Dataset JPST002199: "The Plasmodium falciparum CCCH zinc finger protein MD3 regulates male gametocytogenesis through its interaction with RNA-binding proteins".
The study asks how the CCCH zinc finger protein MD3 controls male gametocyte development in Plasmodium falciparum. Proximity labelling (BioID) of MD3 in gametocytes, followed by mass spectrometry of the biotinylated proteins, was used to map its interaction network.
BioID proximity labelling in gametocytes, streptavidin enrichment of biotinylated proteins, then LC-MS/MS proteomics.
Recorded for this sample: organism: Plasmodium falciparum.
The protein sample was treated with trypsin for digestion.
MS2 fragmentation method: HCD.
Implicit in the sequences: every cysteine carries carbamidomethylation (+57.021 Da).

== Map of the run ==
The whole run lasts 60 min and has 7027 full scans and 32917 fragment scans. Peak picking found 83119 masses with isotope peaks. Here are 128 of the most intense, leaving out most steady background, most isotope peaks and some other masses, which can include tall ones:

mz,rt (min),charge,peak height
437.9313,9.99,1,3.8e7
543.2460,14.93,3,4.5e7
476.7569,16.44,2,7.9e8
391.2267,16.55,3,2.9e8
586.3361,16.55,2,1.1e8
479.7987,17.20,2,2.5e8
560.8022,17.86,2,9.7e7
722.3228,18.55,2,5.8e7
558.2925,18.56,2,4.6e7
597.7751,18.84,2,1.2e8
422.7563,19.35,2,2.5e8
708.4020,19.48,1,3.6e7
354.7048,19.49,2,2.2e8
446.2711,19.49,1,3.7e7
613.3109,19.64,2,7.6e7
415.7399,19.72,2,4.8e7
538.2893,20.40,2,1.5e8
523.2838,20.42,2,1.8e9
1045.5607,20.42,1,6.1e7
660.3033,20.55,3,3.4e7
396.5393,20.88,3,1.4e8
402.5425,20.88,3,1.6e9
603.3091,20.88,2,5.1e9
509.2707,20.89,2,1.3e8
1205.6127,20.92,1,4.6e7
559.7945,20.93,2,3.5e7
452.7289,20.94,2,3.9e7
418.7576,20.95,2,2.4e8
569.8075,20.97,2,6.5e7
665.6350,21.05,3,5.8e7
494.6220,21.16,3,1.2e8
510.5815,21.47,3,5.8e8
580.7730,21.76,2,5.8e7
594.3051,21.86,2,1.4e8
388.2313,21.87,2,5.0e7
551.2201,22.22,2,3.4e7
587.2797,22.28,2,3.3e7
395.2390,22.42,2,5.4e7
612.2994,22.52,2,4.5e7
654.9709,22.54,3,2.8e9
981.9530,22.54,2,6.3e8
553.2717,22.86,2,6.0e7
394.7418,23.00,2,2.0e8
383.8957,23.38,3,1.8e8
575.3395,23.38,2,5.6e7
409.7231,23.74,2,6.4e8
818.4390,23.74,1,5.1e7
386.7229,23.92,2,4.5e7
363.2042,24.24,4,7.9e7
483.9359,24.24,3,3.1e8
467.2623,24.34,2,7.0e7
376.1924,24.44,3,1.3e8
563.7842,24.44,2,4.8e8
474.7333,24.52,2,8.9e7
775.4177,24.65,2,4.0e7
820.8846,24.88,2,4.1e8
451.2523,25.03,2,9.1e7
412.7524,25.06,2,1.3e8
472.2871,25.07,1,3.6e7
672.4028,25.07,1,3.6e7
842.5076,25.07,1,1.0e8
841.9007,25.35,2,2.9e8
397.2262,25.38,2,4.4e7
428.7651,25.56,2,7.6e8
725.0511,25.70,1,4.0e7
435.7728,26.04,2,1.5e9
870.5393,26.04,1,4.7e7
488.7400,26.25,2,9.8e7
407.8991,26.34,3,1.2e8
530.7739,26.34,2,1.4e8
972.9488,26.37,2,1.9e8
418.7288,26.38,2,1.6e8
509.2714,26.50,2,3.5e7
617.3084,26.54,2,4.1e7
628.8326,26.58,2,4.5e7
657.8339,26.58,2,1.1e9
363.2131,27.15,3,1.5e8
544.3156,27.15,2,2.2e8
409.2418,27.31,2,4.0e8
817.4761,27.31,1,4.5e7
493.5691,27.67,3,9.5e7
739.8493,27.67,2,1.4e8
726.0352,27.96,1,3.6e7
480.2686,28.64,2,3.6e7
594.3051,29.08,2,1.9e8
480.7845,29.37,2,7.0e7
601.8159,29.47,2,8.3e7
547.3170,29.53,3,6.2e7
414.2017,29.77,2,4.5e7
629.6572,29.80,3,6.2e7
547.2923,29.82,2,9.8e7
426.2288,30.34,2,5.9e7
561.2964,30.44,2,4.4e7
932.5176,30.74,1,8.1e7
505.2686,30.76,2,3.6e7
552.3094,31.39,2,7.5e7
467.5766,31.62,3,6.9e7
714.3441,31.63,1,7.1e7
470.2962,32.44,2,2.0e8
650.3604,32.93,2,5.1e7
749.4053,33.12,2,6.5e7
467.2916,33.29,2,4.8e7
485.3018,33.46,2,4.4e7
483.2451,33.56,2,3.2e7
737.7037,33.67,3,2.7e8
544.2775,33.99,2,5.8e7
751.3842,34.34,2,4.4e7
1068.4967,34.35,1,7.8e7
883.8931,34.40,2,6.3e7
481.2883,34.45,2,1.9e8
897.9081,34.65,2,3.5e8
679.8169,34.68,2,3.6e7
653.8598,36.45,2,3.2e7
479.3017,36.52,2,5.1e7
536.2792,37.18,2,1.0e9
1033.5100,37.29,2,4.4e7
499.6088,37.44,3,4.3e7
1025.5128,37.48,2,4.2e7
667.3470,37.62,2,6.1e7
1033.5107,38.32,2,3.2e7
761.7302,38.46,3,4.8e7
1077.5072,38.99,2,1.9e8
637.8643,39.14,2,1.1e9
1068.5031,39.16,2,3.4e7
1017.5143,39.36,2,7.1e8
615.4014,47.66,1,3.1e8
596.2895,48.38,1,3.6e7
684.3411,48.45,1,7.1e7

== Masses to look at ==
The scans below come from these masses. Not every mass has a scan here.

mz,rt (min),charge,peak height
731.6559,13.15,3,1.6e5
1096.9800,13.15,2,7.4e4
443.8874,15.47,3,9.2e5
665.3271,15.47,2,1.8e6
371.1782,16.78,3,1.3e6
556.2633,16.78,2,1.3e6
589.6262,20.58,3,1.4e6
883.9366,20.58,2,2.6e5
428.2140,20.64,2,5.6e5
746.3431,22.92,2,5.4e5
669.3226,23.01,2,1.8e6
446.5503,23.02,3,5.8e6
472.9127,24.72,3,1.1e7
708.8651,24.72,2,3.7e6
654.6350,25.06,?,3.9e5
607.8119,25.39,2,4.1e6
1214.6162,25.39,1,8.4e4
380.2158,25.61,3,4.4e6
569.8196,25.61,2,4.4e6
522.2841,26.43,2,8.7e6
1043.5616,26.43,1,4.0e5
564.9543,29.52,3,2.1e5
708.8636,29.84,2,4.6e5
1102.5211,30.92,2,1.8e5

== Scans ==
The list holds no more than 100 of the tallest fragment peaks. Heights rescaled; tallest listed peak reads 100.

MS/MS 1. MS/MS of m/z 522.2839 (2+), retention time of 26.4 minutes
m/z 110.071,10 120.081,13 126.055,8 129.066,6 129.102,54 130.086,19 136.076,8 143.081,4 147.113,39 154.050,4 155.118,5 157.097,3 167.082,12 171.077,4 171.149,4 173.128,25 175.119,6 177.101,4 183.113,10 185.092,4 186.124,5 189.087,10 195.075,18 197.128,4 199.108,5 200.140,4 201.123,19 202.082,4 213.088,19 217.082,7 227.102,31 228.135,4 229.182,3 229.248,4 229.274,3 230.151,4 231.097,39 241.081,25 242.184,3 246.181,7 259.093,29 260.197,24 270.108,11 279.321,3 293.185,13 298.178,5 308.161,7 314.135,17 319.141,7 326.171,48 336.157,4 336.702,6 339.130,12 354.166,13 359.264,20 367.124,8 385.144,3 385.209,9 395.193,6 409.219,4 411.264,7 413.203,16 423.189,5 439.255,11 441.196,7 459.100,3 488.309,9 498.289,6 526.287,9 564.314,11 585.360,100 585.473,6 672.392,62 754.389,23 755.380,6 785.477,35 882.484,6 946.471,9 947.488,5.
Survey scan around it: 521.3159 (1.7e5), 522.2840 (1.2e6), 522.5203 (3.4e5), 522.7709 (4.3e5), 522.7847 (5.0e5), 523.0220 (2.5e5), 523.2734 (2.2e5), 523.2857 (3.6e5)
Explained peaks: [(147.113, "y1"), (260.197, "y2"), (359.264, "y3"), (488.309, "y4"), (585.360, "y5"), (293.185, "y5++"), (672.392, "y6"), (336.702, "y6++"), (785.477, "y7"), (259.093, "b2"), (129.102, "y1-H2O"), (130.086, "y1-NH3"), (242.184, "y2-H2O"), (241.081, "b2-H2O"), (354.166, "b3-H2O"), (441.196, "b4-H2O"), (231.097, "a2"), (157.097, "internal-SP-CO"), (167.082, "internal-SP-H2O"), (173.128, "internal-LS-CO"), (183.113, "internal-LS-H2O"), (185.092, "internal-SP"), (199.108, "internal-PE-CO"), (201.123, "internal-LS"), (227.102, "internal-PE"), (298.178, "internal-LSP"), (308.161, "internal-PEV-H2O"), (314.135, "internal-SPE"), (326.171, "internal-PEV"), (413.203, "internal-SPEV"), (439.255, "internal-PEVI")]
Candidate peptides:
- EELSPEVIK [confident, 99%]

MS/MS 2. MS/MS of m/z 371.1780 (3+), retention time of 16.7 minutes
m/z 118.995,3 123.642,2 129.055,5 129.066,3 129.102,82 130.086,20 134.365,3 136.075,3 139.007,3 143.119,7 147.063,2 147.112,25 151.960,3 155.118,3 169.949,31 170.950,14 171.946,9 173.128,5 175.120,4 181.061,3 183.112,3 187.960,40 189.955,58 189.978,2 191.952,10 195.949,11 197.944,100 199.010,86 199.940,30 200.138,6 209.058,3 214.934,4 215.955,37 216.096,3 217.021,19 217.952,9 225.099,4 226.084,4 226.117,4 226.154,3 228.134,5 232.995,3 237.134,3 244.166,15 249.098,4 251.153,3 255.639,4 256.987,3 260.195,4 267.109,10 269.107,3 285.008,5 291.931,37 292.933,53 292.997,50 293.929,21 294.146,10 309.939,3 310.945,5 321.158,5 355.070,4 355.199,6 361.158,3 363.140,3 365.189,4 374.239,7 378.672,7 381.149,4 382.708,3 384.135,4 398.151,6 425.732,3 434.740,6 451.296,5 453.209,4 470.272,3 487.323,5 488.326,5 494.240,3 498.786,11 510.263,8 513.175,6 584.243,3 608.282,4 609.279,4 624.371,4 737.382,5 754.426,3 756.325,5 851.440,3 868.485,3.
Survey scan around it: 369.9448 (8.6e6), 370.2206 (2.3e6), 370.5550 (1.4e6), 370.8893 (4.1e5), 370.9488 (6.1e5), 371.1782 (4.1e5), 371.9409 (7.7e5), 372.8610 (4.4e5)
Explained peaks: [(147.112, "y1"), (244.166, "y2"), (510.263, "y4"), (255.639, "y4++"), (321.158, "y5++"), (756.325, "y6"), (378.672, "y6++"), (129.102, "y1-H2O"), (130.086, "y1-NH3"), (226.154, "y2-H2O"), (355.199, "y3-H2O"), (225.099, "b2-H2O"), (226.084, "b2-NH3"), (453.209, "b4-H2O"), (584.243, "b5-H2O"), (361.158, "b6-H2O++")]
Candidate peptides:
- QNIDMHEPK [probable, 90%]

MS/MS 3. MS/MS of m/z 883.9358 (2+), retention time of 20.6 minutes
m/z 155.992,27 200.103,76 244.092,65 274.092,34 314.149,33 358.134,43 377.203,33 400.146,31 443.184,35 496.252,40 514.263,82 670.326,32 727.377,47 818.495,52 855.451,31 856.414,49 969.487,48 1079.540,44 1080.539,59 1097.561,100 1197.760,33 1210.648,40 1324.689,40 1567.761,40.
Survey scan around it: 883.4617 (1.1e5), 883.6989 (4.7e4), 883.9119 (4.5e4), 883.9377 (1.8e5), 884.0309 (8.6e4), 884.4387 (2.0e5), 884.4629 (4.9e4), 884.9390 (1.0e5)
Explained peaks: [(377.203, "y3"), (514.263, "y4"), (727.377, "y6"), (856.414, "y7"), (969.487, "y8"), (1097.561, "y9"), (1210.648, "y10"), (1324.689, "y11"), (1567.761, "y13"), (200.103, "b2"), (314.149, "b3"), (443.184, "b4"), (670.326, "b6"), (496.252, "y4-H2O"), (1079.540, "y9-H2O"), (1080.539, "y9-NH3"), (244.092, "internal-NE"), (358.134, "internal-NEN")]
Candidate peptides:
- AQNENIQIENVHTEK [confident, 99%]

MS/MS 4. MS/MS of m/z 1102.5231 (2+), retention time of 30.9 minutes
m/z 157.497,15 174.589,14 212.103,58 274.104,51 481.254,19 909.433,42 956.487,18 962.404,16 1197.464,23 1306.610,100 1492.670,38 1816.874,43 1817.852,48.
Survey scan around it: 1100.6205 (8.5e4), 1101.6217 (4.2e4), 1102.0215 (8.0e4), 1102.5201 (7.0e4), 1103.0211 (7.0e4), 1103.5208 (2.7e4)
Explained peaks: [(1306.610, "y12"), (1492.670, "y14"), (1816.874, "y17"), (274.104, "b3"), (956.487, "y18-H2O++"), (212.103, "internal-PN")]
Candidate peptides:
- SDAIPNIGEPETGISTTEESR picked at isotope +1 [possible, 60%]
- anything else [possible, 40%]

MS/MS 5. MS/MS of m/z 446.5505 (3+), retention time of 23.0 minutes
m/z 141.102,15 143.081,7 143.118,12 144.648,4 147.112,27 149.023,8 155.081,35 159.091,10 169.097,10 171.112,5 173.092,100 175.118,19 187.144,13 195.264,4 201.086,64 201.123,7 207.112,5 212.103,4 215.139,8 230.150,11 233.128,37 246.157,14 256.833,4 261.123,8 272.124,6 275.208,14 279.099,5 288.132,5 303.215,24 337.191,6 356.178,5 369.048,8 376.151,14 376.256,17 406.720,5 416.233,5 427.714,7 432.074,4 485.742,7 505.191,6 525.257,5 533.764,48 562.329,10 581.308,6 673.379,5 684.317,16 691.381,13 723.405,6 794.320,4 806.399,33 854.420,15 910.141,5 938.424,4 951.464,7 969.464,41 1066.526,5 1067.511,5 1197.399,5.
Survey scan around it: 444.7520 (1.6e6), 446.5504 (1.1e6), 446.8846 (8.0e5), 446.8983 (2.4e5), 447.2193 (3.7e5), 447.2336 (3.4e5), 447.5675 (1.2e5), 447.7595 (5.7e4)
Explained peaks: [(147.112, "y1"), (275.208, "y2"), (376.256, "y3"), (562.329, "y4"), (691.381, "y5"), (806.399, "y6"), (969.464, "y7"), (1066.526, "y8"), (533.764, "y8++"), (356.178, "y8+++"), (201.086, "b2"), (272.124, "b3"), (337.191, "y5-H2O++"), (951.464, "y7-H2O"), (525.257, "y8-NH3++"), (173.092, "a2"), (141.102, "internal-AP-CO"), (169.097, "internal-AP"), (230.150, "internal-TK"), (233.128, "internal-PY-CO"), (261.123, "internal-PY"), (279.099, "internal-YD"), (288.132, "internal-WT"), (376.151, "internal-PYD"), (505.191, "internal-PYDE"), (159.091, "imm W")]
Candidate peptides:
- AEAPYDEWTKK [confident, 99%]

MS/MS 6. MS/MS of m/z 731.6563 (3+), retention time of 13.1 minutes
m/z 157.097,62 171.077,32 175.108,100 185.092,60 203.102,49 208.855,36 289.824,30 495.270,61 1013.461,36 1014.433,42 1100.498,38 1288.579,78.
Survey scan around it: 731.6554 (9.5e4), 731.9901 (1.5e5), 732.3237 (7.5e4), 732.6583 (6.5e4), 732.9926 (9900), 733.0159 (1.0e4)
Explained peaks: [(495.270, "y4"), (1013.461, "y9"), (1100.498, "y10"), (1288.579, "y12"), (203.102, "b2"), (185.092, "b2-H2O"), (175.108, "a2")]
Candidate peptides:
- TTTTNDAEASTSTSSENPNHK [probable, 90%]

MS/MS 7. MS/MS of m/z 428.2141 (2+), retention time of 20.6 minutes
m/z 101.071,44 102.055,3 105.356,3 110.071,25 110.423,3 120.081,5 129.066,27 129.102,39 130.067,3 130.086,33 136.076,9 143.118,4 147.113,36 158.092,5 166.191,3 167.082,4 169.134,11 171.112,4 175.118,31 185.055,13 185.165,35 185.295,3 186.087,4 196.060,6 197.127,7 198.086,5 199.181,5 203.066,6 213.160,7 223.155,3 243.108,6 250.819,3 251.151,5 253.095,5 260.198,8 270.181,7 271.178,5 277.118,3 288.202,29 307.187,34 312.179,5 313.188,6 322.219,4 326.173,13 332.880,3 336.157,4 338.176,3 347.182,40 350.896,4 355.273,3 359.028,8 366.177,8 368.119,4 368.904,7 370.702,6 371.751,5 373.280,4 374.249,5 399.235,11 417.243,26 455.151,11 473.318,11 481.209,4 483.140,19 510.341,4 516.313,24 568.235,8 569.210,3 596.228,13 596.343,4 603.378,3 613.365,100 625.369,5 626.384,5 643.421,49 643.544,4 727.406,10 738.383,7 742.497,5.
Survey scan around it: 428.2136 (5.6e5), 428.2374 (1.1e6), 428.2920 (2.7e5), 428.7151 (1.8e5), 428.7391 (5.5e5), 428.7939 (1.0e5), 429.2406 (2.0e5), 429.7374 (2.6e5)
Explained peaks: [(147.113, "y1"), (260.198, "y2"), (373.280, "y3"), (253.095, "b2"), (368.119, "b3"), (483.140, "b4"), (596.228, "b5"), (129.102, "y1-H2O"), (130.086, "y1-NH3"), (455.151, "a4"), (568.235, "a5"), (110.071, "imm H")]
Candidate peptides:
- HDDDIIK [possible, 45%]
- HDDDILK [possible, 45%]
Leucine and isoleucine cannot be told apart here.

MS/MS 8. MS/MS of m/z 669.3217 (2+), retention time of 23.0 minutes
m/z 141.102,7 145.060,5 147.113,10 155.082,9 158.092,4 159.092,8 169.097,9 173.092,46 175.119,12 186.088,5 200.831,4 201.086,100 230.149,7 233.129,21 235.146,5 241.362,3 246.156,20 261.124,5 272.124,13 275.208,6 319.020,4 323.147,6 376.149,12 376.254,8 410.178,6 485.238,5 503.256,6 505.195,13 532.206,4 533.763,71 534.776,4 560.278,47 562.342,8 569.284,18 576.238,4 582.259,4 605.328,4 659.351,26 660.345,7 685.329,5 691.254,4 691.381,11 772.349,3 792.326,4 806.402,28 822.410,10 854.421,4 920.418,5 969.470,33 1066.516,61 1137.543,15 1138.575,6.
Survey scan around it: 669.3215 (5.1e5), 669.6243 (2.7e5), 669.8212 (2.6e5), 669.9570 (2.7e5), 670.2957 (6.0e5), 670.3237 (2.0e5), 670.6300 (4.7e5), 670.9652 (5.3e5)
Same neutral mass as scan 5, in a different charge state and at about the same time. Shared peaks include scan 5's y2, y3, y4, y5, y6, y7, y8 and y8++.
Explained peaks: [(147.113, "y1"), (275.208, "y2"), (376.254, "y3"), (562.342, "y4"), (691.381, "y5"), (806.402, "y6"), (969.470, "y7"), (485.238, "y7++"), (1066.516, "y8"), (533.763, "y8++"), (1137.543, "y9"), (569.284, "y9++"), (201.086, "b2"), (272.124, "b3"), (560.278, "y9-H2O++"), (173.092, "a2"), (141.102, "internal-AP-CO"), (169.097, "internal-AP"), (230.149, "internal-TK"), (233.129, "internal-PY-CO"), (261.124, "internal-PY"), (376.149, "internal-PYD"), (505.195, "internal-PYDE"), (532.206, "internal-DEWT"), (159.092, "imm W")]
Candidate peptides:
- AEAPYDEWTKK [confident, 99%]

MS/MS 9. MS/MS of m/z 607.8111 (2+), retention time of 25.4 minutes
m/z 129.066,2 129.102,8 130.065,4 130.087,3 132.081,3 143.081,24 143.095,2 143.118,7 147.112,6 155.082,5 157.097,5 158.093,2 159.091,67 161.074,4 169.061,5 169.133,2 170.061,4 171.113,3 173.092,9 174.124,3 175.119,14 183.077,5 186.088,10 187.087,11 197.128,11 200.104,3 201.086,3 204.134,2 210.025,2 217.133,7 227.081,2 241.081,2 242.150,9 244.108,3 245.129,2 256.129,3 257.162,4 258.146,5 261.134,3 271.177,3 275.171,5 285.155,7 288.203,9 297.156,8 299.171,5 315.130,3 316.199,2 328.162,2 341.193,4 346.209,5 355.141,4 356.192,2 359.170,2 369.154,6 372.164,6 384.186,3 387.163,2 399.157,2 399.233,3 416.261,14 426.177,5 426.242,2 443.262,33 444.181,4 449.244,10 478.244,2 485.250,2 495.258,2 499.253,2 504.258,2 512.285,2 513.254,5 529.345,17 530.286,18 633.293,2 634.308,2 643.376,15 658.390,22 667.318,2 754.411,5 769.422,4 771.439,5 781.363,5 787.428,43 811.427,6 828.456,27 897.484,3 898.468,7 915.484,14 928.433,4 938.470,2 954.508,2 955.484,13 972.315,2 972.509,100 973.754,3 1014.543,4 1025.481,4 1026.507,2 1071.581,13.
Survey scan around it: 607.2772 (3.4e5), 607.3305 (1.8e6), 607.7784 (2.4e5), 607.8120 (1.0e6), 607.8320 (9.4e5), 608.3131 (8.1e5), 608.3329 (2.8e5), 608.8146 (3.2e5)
Explained peaks: [(147.112, "y1"), (275.171, "y2"), (346.209, "y3"), (443.262, "y4"), (530.286, "y5"), (643.376, "y6"), (771.439, "y7"), (828.456, "y8"), (1014.543, "y9"), (201.086, "b2"), (387.163, "b3"), (444.181, "b4"), (129.102, "y1-H2O"), (130.087, "y1-NH3"), (257.162, "y2-H2O"), (258.146, "y2-NH3"), (512.285, "y5-H2O"), (754.411, "y7-NH3"), (811.427, "y8-NH3"), (499.253, "y9-NH3++"), (183.077, "b2-H2O"), (369.154, "b3-H2O"), (426.177, "b4-H2O"), (667.318, "b6-H2O"), (173.092, "a2"), (359.170, "a3"), (256.129, "internal-SPA"), (297.156, "internal-PAQ"), (299.171, "internal-GQL"), (372.164, "internal-WGQ"), (384.186, "internal-SPAQ"), (485.250, "internal-WGQL"), (159.091, "imm W")]
Candidate peptides:
- EAWGQLSPAQK [confident, 99%]

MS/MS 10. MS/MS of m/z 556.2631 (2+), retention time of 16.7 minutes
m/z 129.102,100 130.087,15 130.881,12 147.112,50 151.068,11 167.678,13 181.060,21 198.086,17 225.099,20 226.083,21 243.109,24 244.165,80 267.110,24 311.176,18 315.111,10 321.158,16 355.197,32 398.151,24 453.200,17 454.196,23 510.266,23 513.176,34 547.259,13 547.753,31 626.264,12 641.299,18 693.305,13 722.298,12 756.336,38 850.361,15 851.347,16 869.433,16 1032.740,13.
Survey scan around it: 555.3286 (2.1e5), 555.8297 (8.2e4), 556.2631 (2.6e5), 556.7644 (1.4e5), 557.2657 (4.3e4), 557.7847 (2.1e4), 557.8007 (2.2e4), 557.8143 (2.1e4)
The same neutral mass as scan 2, in a different charge state and at about the same time. Shared peaks include that scan's y1, y2, y4, y5++ and y6.
Explained peaks: [(147.112, "y1"), (244.165, "y2"), (510.266, "y4"), (321.158, "y5++"), (756.336, "y6"), (243.109, "b2"), (129.102, "y1-H2O"), (130.087, "y1-NH3"), (355.197, "y3-H2O"), (225.099, "b2-H2O"), (226.083, "b2-NH3"), (454.196, "b4-NH3"), (722.298, "b6-NH3"), (547.259, "parent-H2O++"), (547.753, "parent-NH3++"), (267.110, "internal-HE"), (398.151, "internal-MHE"), (513.176, "internal-DMHE")]
Candidate peptides:
- QNIDMHEPK [confident, 99%]

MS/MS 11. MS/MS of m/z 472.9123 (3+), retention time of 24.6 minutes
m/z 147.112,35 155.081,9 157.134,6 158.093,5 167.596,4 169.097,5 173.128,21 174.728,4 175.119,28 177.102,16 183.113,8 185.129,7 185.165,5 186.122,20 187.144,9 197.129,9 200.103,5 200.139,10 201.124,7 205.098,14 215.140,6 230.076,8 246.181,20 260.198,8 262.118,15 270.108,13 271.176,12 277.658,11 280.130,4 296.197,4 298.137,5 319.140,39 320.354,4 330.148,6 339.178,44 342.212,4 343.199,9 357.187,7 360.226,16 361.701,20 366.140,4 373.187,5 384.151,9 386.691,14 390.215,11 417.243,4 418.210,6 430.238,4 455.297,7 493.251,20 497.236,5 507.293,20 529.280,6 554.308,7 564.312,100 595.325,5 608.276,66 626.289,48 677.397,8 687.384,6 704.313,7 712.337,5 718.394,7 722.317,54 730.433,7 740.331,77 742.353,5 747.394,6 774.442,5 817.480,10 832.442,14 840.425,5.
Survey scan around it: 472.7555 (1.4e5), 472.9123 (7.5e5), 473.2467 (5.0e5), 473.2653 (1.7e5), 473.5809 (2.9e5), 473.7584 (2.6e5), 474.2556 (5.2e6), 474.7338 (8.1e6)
Explained peaks: [(147.112, "y1"), (246.181, "y2"), (360.226, "y3"), (507.293, "y4"), (564.312, "y5"), (677.397, "y6"), (357.187, "b3"), (626.289, "b6"), (740.331, "b7"), (342.212, "y3-H2O"), (343.199, "y3-NH3"), (339.178, "b3-H2O"), (493.251, "b5-H2O"), (608.276, "b6-H2O"), (722.317, "b7-H2O"), (418.210, "b8-H2O++"), (712.337, "a7"), (155.081, "internal-PG"), (177.102, "internal-GF-CO"), (205.098, "internal-GF"), (230.076, "internal-DN"), (262.118, "internal-FN"), (270.108, "internal-PGD"), (319.140, "internal-GFN"), (384.151, "internal-PGDN"), (497.236, "internal-PGDNI")]
Candidate peptides:
- EARPGDNIGFNVK [confident, 99%]

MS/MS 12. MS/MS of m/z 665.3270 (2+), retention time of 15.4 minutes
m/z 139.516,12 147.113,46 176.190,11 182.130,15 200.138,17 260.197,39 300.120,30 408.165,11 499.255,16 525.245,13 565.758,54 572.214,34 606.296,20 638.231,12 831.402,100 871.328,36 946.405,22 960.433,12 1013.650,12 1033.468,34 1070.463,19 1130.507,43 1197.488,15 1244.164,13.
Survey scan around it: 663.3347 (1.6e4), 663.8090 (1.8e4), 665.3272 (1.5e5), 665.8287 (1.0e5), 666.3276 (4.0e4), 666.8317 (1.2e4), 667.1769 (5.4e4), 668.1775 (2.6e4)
Explained peaks: [(147.113, "y1"), (260.197, "y2"), (606.296, "y5"), (831.402, "y7"), (1033.468, "y9"), (1130.507, "y10"), (565.758, "y10++"), (200.138, "b2"), (499.255, "b5"), (1070.463, "b10"), (182.130, "b2-H2O"), (300.120, "internal-PSD"), (572.214, "internal-PQCAD")]
Candidate peptides:
- KAPSDPQCADIK [confident, 99%]

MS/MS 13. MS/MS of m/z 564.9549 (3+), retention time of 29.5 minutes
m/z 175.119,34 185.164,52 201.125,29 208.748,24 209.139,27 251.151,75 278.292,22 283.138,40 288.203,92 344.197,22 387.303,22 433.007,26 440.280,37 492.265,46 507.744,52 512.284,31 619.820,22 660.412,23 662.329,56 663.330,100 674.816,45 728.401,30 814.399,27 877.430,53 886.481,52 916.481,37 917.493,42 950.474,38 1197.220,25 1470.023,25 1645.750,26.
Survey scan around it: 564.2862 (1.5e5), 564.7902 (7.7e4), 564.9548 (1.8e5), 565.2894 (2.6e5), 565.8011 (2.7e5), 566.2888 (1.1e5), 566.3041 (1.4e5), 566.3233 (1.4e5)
Explained peaks: none
Candidate peptides: unidentified

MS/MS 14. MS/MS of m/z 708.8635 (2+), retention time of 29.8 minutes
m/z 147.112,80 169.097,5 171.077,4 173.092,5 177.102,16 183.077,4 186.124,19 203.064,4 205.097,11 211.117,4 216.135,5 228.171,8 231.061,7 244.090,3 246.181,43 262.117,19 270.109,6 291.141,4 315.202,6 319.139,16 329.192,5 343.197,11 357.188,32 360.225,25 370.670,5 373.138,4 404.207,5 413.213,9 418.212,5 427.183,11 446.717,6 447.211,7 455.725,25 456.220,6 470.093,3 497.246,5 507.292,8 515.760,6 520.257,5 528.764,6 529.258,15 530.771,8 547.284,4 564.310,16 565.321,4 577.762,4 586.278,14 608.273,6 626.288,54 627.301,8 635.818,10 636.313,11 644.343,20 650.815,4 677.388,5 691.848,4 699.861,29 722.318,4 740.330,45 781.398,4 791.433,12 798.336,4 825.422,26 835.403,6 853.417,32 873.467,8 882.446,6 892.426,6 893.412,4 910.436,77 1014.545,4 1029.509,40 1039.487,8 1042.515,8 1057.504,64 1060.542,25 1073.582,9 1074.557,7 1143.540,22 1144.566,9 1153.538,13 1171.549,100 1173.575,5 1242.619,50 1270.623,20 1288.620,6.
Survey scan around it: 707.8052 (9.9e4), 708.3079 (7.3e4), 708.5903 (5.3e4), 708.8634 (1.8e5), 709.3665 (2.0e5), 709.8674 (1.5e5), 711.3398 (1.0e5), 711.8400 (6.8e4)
Same neutral mass as scan 11, in a different charge state, but 5 min later. The peaks in common include that scan's b3, b6, b7, y1, y2, y3, y4 and y5.
Explained peaks: [(147.112, "y1"), (246.181, "y2"), (360.225, "y3"), (507.292, "y4"), (564.310, "y5"), (791.433, "y7"), (1060.542, "y10"), (530.771, "y10++"), (644.343, "y12++"), (357.188, "b3"), (626.288, "b6"), (740.330, "b7"), (370.670, "b7++"), (853.417, "b8"), (910.436, "b9"), (455.725, "b9++"), (1057.504, "b10"), (529.258, "b10++"), (1171.549, "b11"), (586.278, "b11++"), (1270.623, "b12"), (635.818, "b12++"), (228.171, "y2-H2O"), (343.197, "y3-NH3"), (547.284, "y5-NH3"), (183.077, "b2-H2O"), (608.273, "b6-H2O"), (722.318, "b7-H2O"), (835.403, "b8-H2O"), (892.426, "b9-H2O"), (893.412, "b9-NH3"), (446.717, "b9-H2O++"), (447.211, "b9-NH3++"), (1039.487, "b10-H2O"), (520.257, "b10-H2O++"), (1153.538, "b11-H2O"), (577.762, "b11-NH3++"), (627.301, "b12-NH3++"), (173.092, "a2"), (329.192, "a3"), (825.422, "a8"), (882.446, "a9"), (1029.509, "a10"), (1242.619, "a12"), (699.861, "parent-H2O++"), (177.102, "internal-GF-CO"), (205.097, "internal-GF"), (262.117, "internal-FN"), (270.109, "internal-PGD"), (319.139, "internal-GFN")]
Candidate peptides:
- EARPGDNIGFNVK [confident, 99%]

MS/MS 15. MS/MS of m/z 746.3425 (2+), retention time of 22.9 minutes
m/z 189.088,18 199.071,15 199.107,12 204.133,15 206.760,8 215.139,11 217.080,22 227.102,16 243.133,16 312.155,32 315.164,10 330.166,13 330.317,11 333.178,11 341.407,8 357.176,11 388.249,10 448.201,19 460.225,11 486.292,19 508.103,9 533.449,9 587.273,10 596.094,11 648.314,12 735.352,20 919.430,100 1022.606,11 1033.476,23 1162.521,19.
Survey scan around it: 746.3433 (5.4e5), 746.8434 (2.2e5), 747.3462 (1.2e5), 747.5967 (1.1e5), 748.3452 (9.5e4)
Explained peaks: [(204.133, "y2"), (333.178, "y3"), (448.201, "y4"), (648.314, "y6"), (735.352, "y7"), (919.430, "y9"), (460.225, "y9++"), (1033.476, "y10"), (1162.521, "y11"), (217.080, "b2"), (330.166, "b3"), (315.164, "y3-H2O"), (199.071, "b2-H2O"), (312.155, "b3-H2O"), (189.088, "a2"), (215.139, "internal-TL"), (243.133, "internal-LE"), (357.176, "internal-LEN")]
Candidate peptides:
- DTLENPSSSLDEGK [confident, 99%]

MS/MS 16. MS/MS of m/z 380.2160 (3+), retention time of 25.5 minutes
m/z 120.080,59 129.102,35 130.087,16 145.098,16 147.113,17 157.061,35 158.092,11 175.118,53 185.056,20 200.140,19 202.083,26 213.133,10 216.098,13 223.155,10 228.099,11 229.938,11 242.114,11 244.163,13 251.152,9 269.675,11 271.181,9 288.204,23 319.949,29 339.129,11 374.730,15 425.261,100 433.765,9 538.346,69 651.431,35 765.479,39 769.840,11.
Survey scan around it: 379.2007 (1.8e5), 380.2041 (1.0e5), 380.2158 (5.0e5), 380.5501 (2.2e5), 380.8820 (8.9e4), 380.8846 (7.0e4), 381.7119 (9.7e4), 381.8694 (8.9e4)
Explained peaks: [(175.118, "y1"), (288.204, "y2"), (425.261, "y3"), (213.133, "y3++"), (538.346, "y4"), (269.675, "y4++"), (651.431, "y5"), (765.479, "y6"), (433.765, "y7++"), (202.083, "b2"), (158.092, "y1-NH3"), (271.181, "y2-NH3"), (374.730, "y6-NH3++"), (185.056, "b2-NH3"), (216.098, "internal-TN"), (223.155, "internal-IH-CO"), (251.152, "internal-IH")]
Candidate peptides:
- SNATNLIHIR [confident, 99%]

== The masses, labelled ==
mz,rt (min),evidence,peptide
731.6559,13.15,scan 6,TTTTNDAEASTSTSSENPNHK
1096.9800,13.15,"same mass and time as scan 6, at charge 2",TTTTNDAEASTSTSSENPNHK
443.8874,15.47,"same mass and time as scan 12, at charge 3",KAPSDPQCADIK
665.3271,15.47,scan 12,KAPSDPQCADIK
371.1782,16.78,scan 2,QNIDMHEPK
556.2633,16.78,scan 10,QNIDMHEPK
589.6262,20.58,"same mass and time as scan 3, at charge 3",AQNENIQIENVHTEK
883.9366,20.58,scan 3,AQNENIQIENVHTEK
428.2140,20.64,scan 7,HDDDIIK (I or L uncertain)
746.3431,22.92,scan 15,DTLENPSSSLDEGK
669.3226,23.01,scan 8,AEAPYDEWTKK
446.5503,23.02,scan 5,AEAPYDEWTKK
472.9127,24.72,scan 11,EARPGDNIGFNVK
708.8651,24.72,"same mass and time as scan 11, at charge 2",EARPGDNIGFNVK
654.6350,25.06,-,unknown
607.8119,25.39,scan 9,EAWGQLSPAQK
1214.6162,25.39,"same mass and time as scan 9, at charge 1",EAWGQLSPAQK
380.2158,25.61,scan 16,SNATNLIHIR
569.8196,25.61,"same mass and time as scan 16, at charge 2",SNATNLIHIR
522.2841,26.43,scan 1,EELSPEVIK
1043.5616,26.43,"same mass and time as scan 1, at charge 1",EELSPEVIK
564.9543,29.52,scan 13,unknown
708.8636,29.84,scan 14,EARPGDNIGFNVK
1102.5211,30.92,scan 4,SDAIPNIGEPETGISTTEESR picked at isotope +1 (uncertain)